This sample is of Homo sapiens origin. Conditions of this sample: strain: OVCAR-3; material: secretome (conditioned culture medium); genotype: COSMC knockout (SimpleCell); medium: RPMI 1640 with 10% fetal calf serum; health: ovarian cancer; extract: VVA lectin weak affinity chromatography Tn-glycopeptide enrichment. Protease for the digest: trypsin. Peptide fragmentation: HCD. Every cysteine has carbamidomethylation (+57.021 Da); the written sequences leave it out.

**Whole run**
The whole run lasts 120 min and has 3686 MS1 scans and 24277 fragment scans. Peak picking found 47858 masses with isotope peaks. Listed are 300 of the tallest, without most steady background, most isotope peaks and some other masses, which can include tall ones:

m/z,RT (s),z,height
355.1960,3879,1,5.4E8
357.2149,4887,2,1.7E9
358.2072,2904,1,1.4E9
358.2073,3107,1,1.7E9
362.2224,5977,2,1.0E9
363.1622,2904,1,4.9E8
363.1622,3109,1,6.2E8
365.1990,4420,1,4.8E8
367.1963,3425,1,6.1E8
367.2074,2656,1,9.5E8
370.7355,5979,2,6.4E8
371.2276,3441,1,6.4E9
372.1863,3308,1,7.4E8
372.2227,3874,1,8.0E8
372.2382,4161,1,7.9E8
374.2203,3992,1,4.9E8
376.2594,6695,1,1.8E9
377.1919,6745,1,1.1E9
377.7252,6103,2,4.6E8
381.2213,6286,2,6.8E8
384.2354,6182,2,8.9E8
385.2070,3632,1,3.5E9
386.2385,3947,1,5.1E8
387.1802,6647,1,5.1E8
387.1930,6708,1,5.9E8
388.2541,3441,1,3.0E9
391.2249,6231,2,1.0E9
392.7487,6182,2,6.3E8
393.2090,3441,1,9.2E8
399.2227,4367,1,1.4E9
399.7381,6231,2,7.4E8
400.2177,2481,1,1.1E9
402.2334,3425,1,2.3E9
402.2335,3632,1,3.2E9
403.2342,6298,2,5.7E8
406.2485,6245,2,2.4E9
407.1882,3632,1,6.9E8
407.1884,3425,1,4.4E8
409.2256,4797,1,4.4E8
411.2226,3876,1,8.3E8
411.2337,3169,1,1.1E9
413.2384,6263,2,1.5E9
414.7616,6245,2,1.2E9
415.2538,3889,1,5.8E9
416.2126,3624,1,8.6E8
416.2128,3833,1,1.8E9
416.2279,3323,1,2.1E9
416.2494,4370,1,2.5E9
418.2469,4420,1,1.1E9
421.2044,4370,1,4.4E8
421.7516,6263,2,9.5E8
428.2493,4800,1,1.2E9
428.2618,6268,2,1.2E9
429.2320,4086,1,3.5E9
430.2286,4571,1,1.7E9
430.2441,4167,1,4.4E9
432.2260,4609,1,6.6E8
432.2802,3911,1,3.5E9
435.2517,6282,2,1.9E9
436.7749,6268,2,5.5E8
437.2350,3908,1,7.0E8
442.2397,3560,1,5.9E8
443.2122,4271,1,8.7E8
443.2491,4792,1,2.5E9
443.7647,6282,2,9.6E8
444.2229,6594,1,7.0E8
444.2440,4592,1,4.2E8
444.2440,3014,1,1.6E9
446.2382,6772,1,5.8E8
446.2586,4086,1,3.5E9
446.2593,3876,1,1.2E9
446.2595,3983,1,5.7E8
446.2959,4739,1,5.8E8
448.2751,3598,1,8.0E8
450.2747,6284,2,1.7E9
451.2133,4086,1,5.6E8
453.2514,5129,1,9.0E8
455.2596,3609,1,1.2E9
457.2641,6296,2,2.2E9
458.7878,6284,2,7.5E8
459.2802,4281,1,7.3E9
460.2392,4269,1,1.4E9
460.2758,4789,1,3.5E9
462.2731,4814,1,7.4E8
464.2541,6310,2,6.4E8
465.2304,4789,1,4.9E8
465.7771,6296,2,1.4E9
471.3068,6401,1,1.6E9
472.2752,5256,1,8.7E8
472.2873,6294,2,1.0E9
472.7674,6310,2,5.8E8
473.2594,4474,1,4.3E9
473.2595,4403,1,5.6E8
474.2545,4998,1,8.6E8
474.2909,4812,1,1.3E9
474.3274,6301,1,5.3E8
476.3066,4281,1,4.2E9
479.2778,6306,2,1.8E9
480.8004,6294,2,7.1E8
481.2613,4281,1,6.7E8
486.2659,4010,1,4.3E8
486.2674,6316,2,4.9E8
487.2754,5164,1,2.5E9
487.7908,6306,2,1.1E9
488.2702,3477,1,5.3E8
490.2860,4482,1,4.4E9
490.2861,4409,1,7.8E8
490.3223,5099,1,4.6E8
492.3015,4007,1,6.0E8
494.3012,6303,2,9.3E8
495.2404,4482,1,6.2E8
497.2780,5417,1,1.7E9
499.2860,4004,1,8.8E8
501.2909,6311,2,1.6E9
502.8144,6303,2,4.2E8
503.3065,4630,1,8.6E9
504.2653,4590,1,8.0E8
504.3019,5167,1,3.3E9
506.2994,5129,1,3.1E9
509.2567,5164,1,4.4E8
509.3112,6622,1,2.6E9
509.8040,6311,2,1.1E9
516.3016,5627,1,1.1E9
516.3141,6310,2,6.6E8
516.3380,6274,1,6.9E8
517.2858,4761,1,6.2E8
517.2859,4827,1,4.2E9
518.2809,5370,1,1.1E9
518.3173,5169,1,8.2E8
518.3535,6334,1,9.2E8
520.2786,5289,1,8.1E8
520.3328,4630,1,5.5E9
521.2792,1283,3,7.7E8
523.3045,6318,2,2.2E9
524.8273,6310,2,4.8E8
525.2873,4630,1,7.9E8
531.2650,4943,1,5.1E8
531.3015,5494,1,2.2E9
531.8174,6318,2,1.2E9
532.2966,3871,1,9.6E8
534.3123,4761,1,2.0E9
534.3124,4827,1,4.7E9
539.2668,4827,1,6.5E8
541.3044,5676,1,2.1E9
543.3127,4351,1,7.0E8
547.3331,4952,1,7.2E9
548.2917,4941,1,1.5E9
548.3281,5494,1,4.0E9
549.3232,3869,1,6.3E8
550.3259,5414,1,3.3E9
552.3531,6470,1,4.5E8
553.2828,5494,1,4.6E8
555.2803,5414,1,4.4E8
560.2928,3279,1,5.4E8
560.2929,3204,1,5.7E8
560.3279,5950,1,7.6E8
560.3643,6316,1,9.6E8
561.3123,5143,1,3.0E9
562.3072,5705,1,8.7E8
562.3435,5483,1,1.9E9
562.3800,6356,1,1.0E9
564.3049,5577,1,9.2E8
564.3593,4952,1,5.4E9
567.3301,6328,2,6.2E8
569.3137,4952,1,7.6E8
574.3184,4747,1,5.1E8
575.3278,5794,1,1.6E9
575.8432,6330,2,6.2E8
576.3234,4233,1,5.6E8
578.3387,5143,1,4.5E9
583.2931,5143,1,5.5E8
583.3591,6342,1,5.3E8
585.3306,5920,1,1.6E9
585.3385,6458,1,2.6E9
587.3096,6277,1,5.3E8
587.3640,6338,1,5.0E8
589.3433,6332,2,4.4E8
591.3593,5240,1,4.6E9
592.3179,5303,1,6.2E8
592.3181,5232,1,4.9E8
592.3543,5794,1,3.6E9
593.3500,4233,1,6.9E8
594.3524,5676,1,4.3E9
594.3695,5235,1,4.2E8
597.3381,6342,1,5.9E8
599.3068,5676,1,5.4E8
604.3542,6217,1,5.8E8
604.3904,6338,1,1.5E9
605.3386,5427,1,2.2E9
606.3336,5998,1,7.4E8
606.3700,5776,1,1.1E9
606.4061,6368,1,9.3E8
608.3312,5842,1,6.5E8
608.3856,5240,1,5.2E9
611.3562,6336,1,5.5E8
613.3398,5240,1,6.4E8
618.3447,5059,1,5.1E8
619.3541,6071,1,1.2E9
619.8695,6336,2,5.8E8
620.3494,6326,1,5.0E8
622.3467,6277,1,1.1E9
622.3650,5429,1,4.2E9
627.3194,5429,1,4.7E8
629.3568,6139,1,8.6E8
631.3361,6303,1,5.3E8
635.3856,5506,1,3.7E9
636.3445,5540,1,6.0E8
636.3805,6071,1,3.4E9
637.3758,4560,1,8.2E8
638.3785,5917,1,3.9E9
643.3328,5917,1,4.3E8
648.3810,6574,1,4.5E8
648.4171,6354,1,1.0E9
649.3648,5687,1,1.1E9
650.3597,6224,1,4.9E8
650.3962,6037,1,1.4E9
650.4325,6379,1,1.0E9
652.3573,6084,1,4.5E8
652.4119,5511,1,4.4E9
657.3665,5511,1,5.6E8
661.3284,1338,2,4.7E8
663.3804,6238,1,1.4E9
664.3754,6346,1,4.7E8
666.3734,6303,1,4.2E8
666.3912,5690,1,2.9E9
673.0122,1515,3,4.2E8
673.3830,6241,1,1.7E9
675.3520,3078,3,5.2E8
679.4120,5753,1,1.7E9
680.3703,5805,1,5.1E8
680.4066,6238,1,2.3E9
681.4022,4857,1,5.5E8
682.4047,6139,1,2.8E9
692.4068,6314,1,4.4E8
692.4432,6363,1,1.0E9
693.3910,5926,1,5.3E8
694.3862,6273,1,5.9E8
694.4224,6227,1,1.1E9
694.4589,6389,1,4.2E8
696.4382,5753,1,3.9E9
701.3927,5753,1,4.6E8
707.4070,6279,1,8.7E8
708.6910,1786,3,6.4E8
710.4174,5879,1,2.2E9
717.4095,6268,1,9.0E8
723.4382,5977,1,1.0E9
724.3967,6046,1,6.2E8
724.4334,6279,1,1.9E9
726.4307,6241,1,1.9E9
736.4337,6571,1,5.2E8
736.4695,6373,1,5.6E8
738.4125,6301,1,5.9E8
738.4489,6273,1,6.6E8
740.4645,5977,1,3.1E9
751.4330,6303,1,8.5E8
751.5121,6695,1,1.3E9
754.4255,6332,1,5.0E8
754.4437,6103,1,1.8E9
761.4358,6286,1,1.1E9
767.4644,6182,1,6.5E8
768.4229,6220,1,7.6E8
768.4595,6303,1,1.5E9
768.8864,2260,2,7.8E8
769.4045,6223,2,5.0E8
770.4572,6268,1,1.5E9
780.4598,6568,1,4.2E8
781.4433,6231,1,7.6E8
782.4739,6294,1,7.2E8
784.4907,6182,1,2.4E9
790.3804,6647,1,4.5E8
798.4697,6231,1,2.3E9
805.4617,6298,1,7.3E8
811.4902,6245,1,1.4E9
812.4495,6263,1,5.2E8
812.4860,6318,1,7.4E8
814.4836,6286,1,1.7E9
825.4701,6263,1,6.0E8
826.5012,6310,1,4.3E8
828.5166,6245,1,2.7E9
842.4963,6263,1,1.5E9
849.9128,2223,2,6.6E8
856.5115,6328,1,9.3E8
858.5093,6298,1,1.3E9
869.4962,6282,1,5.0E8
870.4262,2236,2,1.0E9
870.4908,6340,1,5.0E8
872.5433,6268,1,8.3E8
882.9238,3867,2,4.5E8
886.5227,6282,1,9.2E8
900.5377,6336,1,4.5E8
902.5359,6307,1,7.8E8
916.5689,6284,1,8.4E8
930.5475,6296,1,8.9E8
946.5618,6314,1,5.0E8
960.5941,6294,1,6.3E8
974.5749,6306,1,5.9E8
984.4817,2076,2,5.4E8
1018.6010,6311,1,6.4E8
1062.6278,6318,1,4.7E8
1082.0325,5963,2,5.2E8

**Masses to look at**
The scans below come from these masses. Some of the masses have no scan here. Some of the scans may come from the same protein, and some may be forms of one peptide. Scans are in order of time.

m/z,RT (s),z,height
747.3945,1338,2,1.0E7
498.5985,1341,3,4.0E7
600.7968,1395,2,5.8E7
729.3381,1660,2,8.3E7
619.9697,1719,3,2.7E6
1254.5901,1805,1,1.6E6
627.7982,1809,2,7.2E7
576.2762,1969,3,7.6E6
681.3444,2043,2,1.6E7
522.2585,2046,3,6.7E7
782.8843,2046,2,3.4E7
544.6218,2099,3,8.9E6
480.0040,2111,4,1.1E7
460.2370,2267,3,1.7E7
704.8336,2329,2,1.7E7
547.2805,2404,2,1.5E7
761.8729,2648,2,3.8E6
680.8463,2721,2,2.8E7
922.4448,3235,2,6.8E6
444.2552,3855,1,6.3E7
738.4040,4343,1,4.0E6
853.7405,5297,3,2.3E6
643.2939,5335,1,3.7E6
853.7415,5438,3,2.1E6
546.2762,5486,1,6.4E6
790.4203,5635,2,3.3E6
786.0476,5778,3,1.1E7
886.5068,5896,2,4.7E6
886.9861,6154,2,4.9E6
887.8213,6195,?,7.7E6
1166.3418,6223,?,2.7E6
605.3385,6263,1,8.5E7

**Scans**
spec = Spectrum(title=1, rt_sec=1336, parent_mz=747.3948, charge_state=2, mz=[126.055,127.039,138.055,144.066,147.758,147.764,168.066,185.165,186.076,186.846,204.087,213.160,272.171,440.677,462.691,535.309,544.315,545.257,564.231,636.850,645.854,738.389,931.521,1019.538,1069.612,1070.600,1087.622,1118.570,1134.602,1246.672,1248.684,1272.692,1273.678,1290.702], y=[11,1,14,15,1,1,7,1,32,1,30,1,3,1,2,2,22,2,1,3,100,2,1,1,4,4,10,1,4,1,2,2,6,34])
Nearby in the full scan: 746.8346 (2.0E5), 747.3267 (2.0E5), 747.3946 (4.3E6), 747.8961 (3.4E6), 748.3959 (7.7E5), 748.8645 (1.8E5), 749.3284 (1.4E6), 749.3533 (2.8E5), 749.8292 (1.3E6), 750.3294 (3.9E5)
Rank 1: unidentified

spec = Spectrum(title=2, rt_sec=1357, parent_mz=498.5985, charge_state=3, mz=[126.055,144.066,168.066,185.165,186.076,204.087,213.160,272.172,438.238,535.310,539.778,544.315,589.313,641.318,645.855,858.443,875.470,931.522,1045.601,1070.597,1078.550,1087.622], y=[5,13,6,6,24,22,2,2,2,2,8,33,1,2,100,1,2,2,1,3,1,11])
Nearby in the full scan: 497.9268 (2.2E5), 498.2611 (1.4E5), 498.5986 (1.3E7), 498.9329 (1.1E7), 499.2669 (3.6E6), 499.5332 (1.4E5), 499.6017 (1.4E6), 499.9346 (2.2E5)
Rank 1: no confident match

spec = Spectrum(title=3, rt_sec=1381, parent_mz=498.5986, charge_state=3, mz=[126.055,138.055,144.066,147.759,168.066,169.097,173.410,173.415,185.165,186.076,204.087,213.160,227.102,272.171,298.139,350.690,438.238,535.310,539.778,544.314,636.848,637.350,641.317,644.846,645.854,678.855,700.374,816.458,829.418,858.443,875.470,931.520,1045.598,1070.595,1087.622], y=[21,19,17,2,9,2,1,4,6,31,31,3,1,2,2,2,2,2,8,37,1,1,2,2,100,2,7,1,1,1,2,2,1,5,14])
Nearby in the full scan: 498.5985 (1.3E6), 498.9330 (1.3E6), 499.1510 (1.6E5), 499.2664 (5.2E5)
Rank 1: not identified

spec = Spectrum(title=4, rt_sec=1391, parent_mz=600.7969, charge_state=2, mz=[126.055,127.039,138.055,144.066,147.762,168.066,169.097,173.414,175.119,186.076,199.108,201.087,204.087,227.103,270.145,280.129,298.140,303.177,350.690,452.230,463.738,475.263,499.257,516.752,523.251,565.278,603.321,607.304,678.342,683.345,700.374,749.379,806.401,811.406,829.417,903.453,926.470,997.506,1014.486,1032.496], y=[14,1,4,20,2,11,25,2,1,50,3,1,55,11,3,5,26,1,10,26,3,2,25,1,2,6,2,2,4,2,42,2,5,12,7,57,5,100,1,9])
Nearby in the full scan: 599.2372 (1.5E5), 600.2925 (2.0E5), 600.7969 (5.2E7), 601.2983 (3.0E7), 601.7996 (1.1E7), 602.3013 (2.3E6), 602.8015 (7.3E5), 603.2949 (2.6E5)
Rank 1: APEPGAAT[HexNAc]QR
P(correct): 90%
Not ruled out: nothing close
What each peak is: 903.453: y7, 298.140: b3, 452.230: y7++, 169.097: b2, 1032.496: y8, 565.278: y9++, 806.401: y6, 280.129: b3-H2O, 678.342: y4, 270.145: a3, 607.304: y3, 749.379: y5, 523.251: b6, 175.119: y1, 1014.486: y8-H2O, 516.752: y8++, 303.177: y2

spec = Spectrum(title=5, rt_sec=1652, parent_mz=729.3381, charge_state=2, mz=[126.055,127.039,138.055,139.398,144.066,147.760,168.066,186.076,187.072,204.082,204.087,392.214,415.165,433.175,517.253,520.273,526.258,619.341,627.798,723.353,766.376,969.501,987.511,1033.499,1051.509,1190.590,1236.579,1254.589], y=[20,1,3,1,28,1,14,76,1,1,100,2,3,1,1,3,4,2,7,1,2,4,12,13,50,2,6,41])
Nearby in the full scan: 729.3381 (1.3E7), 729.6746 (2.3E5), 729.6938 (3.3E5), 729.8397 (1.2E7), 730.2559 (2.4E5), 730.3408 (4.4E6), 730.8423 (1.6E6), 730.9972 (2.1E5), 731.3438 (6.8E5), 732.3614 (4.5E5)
Rank 1: unknown

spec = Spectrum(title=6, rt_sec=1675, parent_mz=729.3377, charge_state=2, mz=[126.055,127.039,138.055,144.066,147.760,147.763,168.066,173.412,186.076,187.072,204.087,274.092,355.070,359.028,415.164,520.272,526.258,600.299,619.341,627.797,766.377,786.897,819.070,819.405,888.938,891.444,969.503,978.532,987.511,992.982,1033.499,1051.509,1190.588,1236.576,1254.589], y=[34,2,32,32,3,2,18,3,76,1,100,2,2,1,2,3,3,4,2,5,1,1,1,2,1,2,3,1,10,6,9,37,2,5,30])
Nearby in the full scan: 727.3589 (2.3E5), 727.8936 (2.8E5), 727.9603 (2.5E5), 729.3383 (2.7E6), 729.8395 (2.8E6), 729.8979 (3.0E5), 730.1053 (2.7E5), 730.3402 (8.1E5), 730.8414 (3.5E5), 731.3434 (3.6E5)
Rank 1: EGVM[Oxidation]VQTSGK plus O-linked sugar of composition HexNAc2 (+406.159 Da), site not determined
P(correct): 90%
Not ruled out: nothing close
What each peak is: 204.087: HexNAc, 186.076: HexNAc-H2O, 1051.509: Y0, 144.066: HexNAc fragment, 138.055: HexNAc fragment, 1254.589: Y1, 168.066: HexNAc-2H2O, 627.797: Y1++, 520.272: y5, 526.258: Y0++, 415.164: b4-H2O, 619.341: y6, 187.072: b2, 766.377: y7

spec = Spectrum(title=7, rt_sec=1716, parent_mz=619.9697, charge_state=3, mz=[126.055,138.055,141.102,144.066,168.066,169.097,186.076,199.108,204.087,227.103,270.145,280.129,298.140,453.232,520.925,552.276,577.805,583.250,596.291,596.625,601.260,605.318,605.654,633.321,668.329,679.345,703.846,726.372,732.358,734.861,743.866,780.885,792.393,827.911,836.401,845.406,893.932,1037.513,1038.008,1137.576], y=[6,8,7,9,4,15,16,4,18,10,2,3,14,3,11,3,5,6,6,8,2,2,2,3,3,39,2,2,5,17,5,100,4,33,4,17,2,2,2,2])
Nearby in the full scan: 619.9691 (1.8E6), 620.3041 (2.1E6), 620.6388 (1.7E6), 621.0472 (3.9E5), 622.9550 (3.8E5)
Rank 1: no peptide assigned

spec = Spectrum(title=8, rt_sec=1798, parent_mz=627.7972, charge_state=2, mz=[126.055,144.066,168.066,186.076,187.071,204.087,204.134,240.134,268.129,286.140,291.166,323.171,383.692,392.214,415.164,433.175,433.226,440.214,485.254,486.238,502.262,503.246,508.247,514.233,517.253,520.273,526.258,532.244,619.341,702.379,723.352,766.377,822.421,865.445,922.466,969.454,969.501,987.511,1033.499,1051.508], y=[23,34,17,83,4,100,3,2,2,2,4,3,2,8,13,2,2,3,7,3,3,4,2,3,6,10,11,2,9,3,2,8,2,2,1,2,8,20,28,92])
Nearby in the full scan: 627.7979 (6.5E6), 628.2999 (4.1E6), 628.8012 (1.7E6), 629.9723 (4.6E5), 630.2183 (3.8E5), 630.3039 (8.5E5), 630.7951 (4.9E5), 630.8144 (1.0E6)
Rank 1: unknown

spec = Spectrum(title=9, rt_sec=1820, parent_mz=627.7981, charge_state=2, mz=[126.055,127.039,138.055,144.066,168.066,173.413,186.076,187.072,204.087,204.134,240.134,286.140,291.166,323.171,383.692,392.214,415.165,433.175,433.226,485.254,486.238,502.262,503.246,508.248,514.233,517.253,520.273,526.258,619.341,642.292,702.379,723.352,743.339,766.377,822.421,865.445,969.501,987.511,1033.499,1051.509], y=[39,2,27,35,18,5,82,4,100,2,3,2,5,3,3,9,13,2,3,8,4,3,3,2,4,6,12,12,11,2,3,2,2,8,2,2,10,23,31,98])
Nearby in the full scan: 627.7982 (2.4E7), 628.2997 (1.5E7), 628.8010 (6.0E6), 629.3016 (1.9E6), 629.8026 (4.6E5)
Rank 1: EGVM[Oxidation]VQTSGK with O-linked sugar of composition HexNAc1 (+203.079 Da); the site is not settled
P(correct): 90%
Not ruled out: nothing close
What each peak is: 204.087: HexNAc, 1051.509: Y0, 186.076: HexNAc-H2O, 144.066: HexNAc fragment, 138.055: HexNAc fragment, 168.066: HexNAc-2H2O, 415.165: b4-H2O, 526.258: Y0++, 520.273: y5, 619.341: y6, 392.214: y4, 766.377: y7, 291.166: y3, 187.072: b2, 514.233: b5-H2O, 503.246: y5-NH3, 702.379: y7-CH4SO, 502.262: y5-H2O, 433.226: y8++, 383.692: y7++, 743.339: b7-H2O, 204.134: y2, 286.140: b3, 865.445: y8, 433.175: b4, 642.292: b6-H2O

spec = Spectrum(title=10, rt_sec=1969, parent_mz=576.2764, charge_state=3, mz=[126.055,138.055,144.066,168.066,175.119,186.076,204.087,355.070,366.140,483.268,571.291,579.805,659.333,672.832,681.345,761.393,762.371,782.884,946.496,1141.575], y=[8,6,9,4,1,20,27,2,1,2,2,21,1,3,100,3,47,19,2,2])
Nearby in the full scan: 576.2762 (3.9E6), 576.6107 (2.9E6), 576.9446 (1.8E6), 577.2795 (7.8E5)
Rank 1: not identified

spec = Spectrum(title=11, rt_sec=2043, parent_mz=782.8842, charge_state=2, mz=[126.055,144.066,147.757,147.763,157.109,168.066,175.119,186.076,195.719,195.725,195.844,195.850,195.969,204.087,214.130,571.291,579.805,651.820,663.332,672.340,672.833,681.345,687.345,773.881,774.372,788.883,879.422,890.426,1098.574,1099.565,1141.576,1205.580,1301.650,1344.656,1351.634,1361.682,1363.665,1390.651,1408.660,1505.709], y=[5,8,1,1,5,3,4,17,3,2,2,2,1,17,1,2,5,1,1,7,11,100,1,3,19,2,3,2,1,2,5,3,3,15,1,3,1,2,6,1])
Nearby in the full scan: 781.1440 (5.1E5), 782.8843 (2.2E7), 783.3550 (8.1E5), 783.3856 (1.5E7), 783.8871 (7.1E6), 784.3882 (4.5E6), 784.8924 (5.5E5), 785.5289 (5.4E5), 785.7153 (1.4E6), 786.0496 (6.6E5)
Rank 1: RGPAT[HexNAc]PGPS[HexNAc]YR
P(correct): 40%
Not ruled out: nothing close
What each peak is: 774.372: prec-NH3++, 1408.660: y10, 157.109: y1-H2O, 175.119: y1, 879.422: y6, 773.881: prec-H2O++, 1390.651: b10, 214.130: b2, 1351.634: y9

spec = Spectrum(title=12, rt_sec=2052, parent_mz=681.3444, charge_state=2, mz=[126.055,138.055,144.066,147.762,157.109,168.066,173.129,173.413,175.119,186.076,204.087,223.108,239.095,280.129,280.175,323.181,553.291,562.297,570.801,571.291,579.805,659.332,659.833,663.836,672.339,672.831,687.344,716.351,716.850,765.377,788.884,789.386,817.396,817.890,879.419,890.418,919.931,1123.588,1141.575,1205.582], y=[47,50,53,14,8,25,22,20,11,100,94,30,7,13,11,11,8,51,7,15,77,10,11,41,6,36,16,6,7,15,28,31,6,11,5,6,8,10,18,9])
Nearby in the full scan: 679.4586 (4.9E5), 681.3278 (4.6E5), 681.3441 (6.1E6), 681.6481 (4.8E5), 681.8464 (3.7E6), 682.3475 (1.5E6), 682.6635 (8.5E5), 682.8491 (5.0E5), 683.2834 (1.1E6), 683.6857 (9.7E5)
Rank 1: RGPATPGPS[HexNAc]YR
P(correct): 35%
Not ruled out: nothing close
What each peak is: 672.831: prec-NH3++, 175.119: y1, 1205.582: y10, 157.109: y1-H2O, 672.339: prec-H2O++, 879.419: y6

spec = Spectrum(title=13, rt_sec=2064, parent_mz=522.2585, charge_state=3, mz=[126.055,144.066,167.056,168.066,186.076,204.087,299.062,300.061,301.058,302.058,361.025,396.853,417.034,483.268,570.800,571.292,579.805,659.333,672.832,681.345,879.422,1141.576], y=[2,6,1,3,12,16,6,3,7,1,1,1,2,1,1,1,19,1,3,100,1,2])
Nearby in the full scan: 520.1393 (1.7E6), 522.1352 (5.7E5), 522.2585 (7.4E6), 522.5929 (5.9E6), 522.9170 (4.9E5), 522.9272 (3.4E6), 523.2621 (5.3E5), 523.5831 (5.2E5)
Rank 1: no peptide assigned

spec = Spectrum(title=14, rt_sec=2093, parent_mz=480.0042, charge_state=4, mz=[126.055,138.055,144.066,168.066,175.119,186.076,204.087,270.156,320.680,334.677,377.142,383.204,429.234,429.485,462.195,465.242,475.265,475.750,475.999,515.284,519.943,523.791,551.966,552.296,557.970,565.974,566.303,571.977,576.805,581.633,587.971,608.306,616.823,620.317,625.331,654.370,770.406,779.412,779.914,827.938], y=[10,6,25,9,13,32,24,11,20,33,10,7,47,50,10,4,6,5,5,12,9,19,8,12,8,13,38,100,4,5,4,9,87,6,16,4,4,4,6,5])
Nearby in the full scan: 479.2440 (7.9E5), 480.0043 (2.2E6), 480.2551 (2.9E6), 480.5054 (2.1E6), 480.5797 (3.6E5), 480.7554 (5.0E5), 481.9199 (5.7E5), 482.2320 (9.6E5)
Rank 1: RPEREPPPT[HexNAc]PPRER
P(correct): 35%
Not ruled out: nothing close
What each peak is: 616.823: y9-NH3++, 334.677: b5++, 625.331: y9++, 175.119: y1, 270.156: b4++, 383.204: b3, 475.750: prec-NH3++++, 581.633: b13+++, 475.999: prec-NH3++++ isotope, 576.805: y8++, 654.370: y5

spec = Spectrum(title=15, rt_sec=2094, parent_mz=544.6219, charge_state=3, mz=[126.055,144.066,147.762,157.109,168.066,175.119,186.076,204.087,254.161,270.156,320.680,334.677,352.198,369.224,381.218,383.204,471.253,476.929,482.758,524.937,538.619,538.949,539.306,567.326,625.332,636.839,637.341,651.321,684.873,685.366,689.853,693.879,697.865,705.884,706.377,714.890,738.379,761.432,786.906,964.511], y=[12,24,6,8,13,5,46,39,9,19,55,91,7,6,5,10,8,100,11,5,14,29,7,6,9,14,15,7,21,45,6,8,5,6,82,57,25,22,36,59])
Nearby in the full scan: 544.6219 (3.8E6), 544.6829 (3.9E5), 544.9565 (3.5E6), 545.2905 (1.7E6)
Rank 1: RPEREPPPT[HexNAc]PPR
P(correct): 65%
Not ruled out: nothing close
What each peak is: 334.677: b5++, 964.511: y7, 538.949: prec-NH3+++, 738.379: y11++, 270.156: b4++, 538.619: prec-H2O+++, 482.758: y7++, 383.204: b3, 625.332: y9++, 254.161: b2, 157.109: y1-H2O, 471.253: b8-H2O++, 539.306: b4, 651.321: b5-NH3, 352.198: y3-NH3, 689.853: y10++, 369.224: y3, 175.119: y1

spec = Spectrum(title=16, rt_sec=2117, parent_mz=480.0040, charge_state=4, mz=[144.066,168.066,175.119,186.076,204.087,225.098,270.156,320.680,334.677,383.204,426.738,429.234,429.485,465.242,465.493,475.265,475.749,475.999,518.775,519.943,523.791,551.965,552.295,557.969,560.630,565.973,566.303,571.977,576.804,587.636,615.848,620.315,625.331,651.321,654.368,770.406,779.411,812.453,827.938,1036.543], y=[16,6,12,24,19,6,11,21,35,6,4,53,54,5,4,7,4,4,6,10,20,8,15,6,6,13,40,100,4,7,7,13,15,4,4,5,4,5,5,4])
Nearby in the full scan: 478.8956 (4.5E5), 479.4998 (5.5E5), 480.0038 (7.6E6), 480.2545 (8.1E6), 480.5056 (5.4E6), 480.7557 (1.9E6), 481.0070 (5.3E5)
Rank 1: RPEREPPPT[HexNAc]PPRER
P(correct): 30%
Not ruled out: nothing close
What each peak is: 334.677: b5++, 625.331: y9++, 175.119: y1, 270.156: b4++, 587.636: y13+++, 383.204: b3, 651.321: b5-NH3, 475.749: prec-NH3++++, 475.999: prec-NH3++++ isotope, 576.804: y8++, 654.368: y5

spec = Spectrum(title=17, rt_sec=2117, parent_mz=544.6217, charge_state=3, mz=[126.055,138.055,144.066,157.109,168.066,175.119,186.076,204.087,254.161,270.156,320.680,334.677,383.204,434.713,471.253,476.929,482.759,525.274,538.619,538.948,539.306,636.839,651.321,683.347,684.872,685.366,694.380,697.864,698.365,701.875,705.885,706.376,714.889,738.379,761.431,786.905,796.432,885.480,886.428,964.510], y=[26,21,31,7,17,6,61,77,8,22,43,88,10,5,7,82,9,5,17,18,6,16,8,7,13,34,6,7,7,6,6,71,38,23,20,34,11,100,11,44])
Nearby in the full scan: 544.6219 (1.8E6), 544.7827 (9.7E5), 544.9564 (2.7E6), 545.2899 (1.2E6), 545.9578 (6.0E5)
Rank 1: RPEREPPPT[HexNAc]PPR
P(correct): 80%
Not ruled out: nothing close
What each peak is: 334.677: b5++, 964.510: y7, 738.379: y11++, 270.156: b4++, 538.948: prec-NH3+++, 538.619: prec-H2O+++, 383.204: b3, 482.759: y7++, 254.161: b2, 651.321: b5-NH3, 471.253: b8-H2O++, 157.109: y1-H2O, 539.306: b4, 175.119: y1

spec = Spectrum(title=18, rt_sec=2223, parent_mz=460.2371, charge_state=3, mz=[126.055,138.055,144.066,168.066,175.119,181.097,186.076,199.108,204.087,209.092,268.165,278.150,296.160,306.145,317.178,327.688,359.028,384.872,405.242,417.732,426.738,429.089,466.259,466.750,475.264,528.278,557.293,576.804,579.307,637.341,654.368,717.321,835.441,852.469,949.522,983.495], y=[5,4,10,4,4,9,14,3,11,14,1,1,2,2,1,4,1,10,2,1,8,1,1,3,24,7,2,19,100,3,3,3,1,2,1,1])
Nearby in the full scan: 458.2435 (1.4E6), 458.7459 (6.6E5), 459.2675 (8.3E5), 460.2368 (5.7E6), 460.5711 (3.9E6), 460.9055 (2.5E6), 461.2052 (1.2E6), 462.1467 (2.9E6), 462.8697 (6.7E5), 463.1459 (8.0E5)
Rank 1: unknown

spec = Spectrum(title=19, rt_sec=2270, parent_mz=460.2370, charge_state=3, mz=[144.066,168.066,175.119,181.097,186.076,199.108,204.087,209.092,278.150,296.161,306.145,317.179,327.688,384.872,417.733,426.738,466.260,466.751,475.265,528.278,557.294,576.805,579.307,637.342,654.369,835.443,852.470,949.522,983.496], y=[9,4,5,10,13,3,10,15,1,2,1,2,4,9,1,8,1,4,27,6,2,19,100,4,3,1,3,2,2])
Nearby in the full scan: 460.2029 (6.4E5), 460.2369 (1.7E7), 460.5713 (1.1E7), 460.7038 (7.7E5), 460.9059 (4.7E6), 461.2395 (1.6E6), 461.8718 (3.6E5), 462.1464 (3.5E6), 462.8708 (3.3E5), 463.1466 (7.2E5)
Rank 1: none found

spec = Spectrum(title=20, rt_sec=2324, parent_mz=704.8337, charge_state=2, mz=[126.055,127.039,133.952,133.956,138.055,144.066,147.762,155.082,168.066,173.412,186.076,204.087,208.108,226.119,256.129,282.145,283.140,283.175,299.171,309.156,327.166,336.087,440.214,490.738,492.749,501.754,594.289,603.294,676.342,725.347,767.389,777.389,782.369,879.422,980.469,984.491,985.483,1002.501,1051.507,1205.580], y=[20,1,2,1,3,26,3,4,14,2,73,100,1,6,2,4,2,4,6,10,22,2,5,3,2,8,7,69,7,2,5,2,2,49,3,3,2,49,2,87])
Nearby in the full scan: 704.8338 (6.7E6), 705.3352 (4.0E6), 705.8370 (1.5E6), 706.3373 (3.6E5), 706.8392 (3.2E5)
Rank 1: GPAT[HexNAc]PGPS[HexNAc]YR
P(correct): 35%
Not ruled out: nothing close
What each peak is: 879.422: y6, 226.119: b3, 440.214: y6++, 155.082: b2, 782.369: y5, 725.347: y4, 208.108: b3-H2O

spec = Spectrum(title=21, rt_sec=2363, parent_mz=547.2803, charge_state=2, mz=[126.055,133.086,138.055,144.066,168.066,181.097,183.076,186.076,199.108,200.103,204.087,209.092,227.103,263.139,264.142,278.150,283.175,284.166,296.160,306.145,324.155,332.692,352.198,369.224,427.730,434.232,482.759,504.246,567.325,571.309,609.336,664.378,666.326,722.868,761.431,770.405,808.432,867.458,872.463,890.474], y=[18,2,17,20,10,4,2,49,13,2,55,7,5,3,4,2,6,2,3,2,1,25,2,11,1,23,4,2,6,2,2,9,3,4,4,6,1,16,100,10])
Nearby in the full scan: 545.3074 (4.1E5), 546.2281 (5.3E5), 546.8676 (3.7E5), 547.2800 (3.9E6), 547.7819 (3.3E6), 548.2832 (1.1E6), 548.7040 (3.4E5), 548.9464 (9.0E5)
Rank 1: EPPPT[Glycan:O-HexNAc1]PPR
P(correct): 90%
Not ruled out: nothing close
What each peak is: 204.087: HexNAc, 186.076: HexNAc-H2O, 332.692: y6++, 144.066: HexNAc fragment, 138.055: HexNAc fragment, 199.108: a2, 369.224: y3, 890.474: Y0, 168.066: HexNAc-2H2O, 664.378: y6, 209.092: b2-H2O, 567.325: y5, 227.103: b2, 761.431: y7, 296.160: a3, 504.246: b5-H2O, 306.145: b3-H2O, 352.198: y3-NH3, 284.166: y5++, 324.155: b3

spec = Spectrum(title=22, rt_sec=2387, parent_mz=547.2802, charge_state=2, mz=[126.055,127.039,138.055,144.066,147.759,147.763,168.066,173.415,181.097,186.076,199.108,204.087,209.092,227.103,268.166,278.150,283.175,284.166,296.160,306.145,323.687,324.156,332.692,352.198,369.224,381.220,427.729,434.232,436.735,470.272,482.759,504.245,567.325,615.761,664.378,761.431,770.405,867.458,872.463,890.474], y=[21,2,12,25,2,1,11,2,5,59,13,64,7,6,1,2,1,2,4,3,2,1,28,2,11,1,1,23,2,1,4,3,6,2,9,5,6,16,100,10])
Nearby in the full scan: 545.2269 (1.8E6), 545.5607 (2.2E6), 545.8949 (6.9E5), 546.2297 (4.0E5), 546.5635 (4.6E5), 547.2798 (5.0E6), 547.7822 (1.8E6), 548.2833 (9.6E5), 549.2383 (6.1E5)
Rank 1: EPPPT[Glycan:O-HexNAc1]PPR
P(correct): 90%
Not ruled out: nothing close
What each peak is: 204.087: HexNAc, 186.076: HexNAc-H2O, 332.692: y6++, 144.066: HexNAc fragment, 199.108: a2, 138.055: HexNAc fragment, 168.066: HexNAc-2H2O, 369.224: y3, 890.474: Y0, 664.378: y6, 209.092: b2-H2O, 227.103: b2, 567.325: y5, 761.431: y7, 296.160: a3, 504.245: b5-H2O, 306.145: b3-H2O, 284.166: y5++, 323.687: y6-H2O++, 352.198: y3-NH3, 470.272: y4, 324.156: b3, 381.220: y7++

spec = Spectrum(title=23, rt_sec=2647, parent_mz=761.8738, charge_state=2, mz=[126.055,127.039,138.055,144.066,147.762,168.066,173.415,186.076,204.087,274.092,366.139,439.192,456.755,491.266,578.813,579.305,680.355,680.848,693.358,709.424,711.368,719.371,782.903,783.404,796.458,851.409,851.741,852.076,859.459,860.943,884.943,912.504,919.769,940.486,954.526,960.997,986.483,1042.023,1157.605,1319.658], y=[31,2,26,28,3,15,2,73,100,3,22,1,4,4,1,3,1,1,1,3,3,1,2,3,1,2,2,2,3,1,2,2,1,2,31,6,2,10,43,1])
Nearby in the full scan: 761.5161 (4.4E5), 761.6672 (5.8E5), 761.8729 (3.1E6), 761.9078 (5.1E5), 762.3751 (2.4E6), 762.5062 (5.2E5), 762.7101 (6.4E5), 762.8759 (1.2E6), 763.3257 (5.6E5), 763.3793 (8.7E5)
Rank 1: unknown

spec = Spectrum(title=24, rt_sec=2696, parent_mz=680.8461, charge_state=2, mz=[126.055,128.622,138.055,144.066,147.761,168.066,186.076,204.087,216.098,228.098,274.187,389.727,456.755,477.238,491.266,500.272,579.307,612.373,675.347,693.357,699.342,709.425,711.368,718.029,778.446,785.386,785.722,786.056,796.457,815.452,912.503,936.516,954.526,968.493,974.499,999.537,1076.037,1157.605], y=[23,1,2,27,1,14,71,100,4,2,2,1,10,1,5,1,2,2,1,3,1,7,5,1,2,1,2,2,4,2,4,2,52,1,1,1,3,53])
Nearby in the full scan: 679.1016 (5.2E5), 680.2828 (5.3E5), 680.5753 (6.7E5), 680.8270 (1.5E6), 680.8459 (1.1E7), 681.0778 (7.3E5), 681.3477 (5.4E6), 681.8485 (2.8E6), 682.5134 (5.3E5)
Rank 1: AS[HexNAc]SPPGT[HexNAc]LPK
P(correct): 35%
Not ruled out: nothing close
What each peak is: 456.755: y7++, 491.266: y8-H2O++, 912.503: y7, 815.452: y6, 500.272: y8++, 999.537: y8

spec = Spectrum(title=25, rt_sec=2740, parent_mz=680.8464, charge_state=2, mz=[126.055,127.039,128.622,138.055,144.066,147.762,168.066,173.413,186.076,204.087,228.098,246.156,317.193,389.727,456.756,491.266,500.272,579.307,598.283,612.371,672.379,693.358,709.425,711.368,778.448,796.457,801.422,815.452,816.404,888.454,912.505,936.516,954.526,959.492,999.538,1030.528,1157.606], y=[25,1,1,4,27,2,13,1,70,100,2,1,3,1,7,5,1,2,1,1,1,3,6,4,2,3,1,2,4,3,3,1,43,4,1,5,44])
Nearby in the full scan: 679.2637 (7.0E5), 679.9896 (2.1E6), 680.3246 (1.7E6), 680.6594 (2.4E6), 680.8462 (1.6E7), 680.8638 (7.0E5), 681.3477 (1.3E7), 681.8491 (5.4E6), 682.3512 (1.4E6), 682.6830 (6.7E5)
Rank 1: AS[HexNAc]SPPGT[HexNAc]LPK
P(correct): 35%
Not ruled out: nothing close
What each peak is: 456.756: y7++, 491.266: y8-H2O++, 912.505: y7, 815.452: y6, 500.272: y8++, 999.538: y8

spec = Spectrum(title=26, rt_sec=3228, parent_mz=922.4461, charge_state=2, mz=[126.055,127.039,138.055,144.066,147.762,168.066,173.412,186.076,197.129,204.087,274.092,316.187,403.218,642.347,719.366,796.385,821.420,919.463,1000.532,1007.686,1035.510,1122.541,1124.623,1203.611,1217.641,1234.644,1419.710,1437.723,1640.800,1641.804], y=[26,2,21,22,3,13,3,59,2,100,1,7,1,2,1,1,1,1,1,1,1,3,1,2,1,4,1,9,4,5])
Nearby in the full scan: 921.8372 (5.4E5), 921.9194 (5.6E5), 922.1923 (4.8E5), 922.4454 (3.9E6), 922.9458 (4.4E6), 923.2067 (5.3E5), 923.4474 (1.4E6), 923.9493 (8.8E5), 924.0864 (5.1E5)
Rank 1: no confident match

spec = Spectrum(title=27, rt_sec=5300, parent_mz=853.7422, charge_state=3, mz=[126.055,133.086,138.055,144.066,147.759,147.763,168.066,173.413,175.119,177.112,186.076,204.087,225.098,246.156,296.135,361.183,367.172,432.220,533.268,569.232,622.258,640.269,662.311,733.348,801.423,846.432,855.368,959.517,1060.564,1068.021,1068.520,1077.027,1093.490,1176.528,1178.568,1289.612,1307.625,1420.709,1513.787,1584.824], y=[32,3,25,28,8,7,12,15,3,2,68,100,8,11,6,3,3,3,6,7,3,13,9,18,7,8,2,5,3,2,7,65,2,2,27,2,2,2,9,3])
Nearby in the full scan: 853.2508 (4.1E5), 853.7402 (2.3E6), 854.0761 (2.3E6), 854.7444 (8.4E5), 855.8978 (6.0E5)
Rank 1: SHAASDAPEN[HexNAc]LT[HexNAc]LLAETADAR
P(correct): 90%
Not ruled out: nothing close
What each peak is: 733.348: y7, 640.269: b7, 246.156: y2, 662.311: y6, 225.098: b2, 846.432: y8, 569.232: b6, 296.135: b3, 533.268: y5, 959.517: y9, 367.172: b4, 175.119: y1, 432.220: y4, 622.258: b7-H2O, 361.183: y3

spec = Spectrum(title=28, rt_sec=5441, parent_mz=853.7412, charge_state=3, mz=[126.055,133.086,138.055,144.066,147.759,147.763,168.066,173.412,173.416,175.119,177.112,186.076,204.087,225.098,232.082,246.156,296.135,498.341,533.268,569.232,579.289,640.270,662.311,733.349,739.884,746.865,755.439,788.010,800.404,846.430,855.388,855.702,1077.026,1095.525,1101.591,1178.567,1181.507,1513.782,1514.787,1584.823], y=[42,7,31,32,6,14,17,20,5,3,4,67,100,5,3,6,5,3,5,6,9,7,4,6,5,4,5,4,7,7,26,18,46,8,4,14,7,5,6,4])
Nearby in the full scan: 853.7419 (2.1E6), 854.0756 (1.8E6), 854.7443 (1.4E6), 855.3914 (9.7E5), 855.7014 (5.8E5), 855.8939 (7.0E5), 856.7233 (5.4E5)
Rank 1: SHAASDAPEN[HexNAc]LT[HexNAc]LLAETADAR
P(correct): 35%
Not ruled out: nothing close
What each peak is: 640.270: b7, 846.430: y8, 246.156: y2, 733.349: y7, 569.232: b6, 225.098: b2, 533.268: y5, 296.135: b3, 662.311: y6, 175.119: y1

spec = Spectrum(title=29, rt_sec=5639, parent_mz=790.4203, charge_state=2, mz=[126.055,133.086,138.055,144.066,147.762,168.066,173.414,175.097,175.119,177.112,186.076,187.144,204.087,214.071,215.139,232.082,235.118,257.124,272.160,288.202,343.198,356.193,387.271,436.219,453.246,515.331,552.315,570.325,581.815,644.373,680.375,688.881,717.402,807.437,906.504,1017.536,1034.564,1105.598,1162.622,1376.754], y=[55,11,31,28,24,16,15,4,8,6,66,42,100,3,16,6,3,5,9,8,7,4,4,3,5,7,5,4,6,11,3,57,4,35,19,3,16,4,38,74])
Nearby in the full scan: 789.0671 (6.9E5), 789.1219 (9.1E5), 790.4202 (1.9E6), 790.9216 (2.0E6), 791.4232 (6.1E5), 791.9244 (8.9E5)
Rank 1: T[Glycan:O-HexNAc1]IGAQVYEQVLR
P(correct): 90%
Not ruled out: nothing close
What each peak is: 204.087: HexNAc, 1376.754: Y0, 186.076: HexNAc-H2O, 688.881: Y0++, 187.144: a2, 1162.622: y10, 807.437: y6, 138.055: HexNAc fragment, 144.066: HexNAc fragment, 906.504: y7, 1034.564: y8, 168.066: HexNAc-2H2O, 215.139: b2, 644.373: y5, 272.160: b3, 175.119: y1, 288.202: y2, 515.331: y4, 343.198: b4, 581.815: y10++, 552.315: b6-H2O, 257.124: int GAQ, 453.246: b5-H2O, 387.271: y3, 570.325: b6, 356.193: int GAQV, 1105.598: y9, 1017.536: y8-NH3

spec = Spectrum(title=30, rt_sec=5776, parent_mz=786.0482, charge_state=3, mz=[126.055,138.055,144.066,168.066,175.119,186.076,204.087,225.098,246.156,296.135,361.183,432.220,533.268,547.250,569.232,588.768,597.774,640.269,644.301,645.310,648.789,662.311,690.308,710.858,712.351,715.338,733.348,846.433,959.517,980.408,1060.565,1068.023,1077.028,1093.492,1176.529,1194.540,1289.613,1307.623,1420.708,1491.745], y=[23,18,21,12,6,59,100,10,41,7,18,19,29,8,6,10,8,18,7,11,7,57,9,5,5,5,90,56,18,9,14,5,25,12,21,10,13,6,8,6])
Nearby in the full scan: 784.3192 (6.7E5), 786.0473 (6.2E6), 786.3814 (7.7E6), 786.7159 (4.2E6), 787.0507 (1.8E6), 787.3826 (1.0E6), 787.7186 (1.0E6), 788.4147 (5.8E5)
Rank 1: no reliable match

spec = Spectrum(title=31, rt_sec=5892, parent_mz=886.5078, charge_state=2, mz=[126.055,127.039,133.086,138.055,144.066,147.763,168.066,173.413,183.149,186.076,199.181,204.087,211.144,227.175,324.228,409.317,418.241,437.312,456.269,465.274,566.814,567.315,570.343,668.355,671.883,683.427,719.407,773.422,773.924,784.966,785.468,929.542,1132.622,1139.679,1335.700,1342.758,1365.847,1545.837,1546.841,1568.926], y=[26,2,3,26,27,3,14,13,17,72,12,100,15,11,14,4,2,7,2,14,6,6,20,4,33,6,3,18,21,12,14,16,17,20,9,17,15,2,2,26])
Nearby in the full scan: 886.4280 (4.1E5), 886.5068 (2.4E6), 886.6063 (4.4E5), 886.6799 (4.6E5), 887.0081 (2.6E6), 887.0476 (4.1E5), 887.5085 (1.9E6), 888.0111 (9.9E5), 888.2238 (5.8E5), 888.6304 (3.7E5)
Rank 1: LLPLPLT[HexNAc]T[HexNAc]VATAR
P(correct): 35%
Not ruled out: nothing close
What each peak is: 773.924: y11++ isotope, 773.422: y11++, 324.228: b3, 199.181: a2, 227.175: b2, 1335.700: y9, 437.312: b4, 668.355: y9++, 409.317: a4, 1546.841: y11 isotope, 418.241: y4, 1545.837: y11

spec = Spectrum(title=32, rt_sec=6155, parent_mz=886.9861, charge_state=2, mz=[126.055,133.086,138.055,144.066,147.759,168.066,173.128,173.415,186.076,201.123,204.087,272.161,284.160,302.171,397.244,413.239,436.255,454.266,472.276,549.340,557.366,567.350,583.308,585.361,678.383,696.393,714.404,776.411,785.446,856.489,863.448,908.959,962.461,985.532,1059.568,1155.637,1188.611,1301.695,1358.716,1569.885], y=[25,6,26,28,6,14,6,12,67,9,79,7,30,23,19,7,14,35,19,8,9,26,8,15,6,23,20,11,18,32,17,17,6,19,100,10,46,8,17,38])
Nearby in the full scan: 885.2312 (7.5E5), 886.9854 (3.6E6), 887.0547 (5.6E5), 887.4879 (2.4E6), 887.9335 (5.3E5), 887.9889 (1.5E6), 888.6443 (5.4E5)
Rank 1: SLTLGIEPVSPT[HexNAc]SLR
P(correct): 45%
Not ruled out: SLTLGIEPVSPTS[HexNAc]LR - 35%
What each peak is (top candidate): 1059.568: y8, 1188.611: y9, 454.266: b5-H2O, 284.160: b3-H2O, 567.350: b6-H2O, 302.171: b3, 696.393: b7-H2O, 714.404: b7, 397.244: b4-H2O, 472.276: b5, 1358.716: y11, 863.448: y6, 585.361: b6, 776.411: y5, 201.123: b2, 557.366: a6, 1301.695: y10, 413.239: int LGIE, 272.161: int TLG, 173.128: a2

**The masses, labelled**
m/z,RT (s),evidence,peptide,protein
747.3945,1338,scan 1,unassigned,-
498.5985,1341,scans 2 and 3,unassigned,-
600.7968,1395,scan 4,APEPGAAT[HexNAc]QR,HEG1
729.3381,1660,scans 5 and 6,EGVM[Oxidation]VQTSGK + O-linked sugar of composition HexNAc2 (+406.159 Da) (site open),HEG1
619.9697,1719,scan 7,unassigned,-
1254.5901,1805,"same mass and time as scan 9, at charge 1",EGVM[Oxidation]VQTSGK + O-linked sugar of composition HexNAc1 (+203.079 Da) (site open),HEG1
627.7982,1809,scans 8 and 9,EGVM[Oxidation]VQTSGK with O-linked sugar of composition HexNAc1 (+203.079 Da) (unlocalised),HEG1
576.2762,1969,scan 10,unassigned,-
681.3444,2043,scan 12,RGPATPGPS[HexNAc]YR (only a guess),"HEG1, if the peptide is right"
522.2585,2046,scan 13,unassigned,-
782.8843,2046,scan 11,RGPAT[HexNAc]PGPS[HexNAc]YR (only a guess),"HEG1, if the peptide is right"
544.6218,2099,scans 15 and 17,RPEREPPPT[HexNAc]PPR (uncertain),"HEG1, if the peptide is right"
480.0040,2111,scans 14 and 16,RPEREPPPT[HexNAc]PPRER (only a guess),"HEG1, if the peptide is right"
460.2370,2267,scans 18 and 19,unassigned,-
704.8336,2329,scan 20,GPAT[HexNAc]PGPS[HexNAc]YR (only a guess),"HEG1, if the peptide is right"
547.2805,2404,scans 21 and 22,EPPPT[Glycan:O-HexNAc1]PPR,HEG1
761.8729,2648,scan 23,unassigned,-
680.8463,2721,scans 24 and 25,AS[HexNAc]SPPGT[HexNAc]LPK (only a guess),"SDC3, if the peptide is right"
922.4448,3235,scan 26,unassigned,-
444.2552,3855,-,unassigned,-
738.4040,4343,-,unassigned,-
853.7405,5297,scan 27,SHAASDAPEN[HexNAc]LT[HexNAc]LLAETADAR,HEG1
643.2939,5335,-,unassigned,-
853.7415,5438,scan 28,SHAASDAPEN[HexNAc]LT[HexNAc]LLAETADAR (only a guess),"HEG1, if the peptide is right"
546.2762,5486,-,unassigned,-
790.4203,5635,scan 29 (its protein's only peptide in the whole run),T[Glycan:O-HexNAc1]IGAQVYEQVLR,B4GALT5 (rests on one peptide)
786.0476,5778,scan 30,unassigned,-
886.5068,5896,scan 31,LLPLPLT[HexNAc]T[HexNAc]VATAR (only a guess),"SDC3, if the peptide is right"
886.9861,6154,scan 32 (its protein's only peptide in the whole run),SLTLGIEPVSPT[HexNAc]SLR (site uncertain),VASN (rests on one peptide)
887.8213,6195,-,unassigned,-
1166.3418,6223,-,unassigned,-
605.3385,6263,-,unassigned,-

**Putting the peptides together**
- Scans 4, 6, 9, 21, 22 and 27: 4 peptides of Protein HEG homolog 1 (HEG1, Q9ULI3). These scans cover residues 63-70, 84-93 and 140-170 of its 1381 residues. Scans 11, 12, 14, 15, 16, 17, 20 and 28 may belong here too.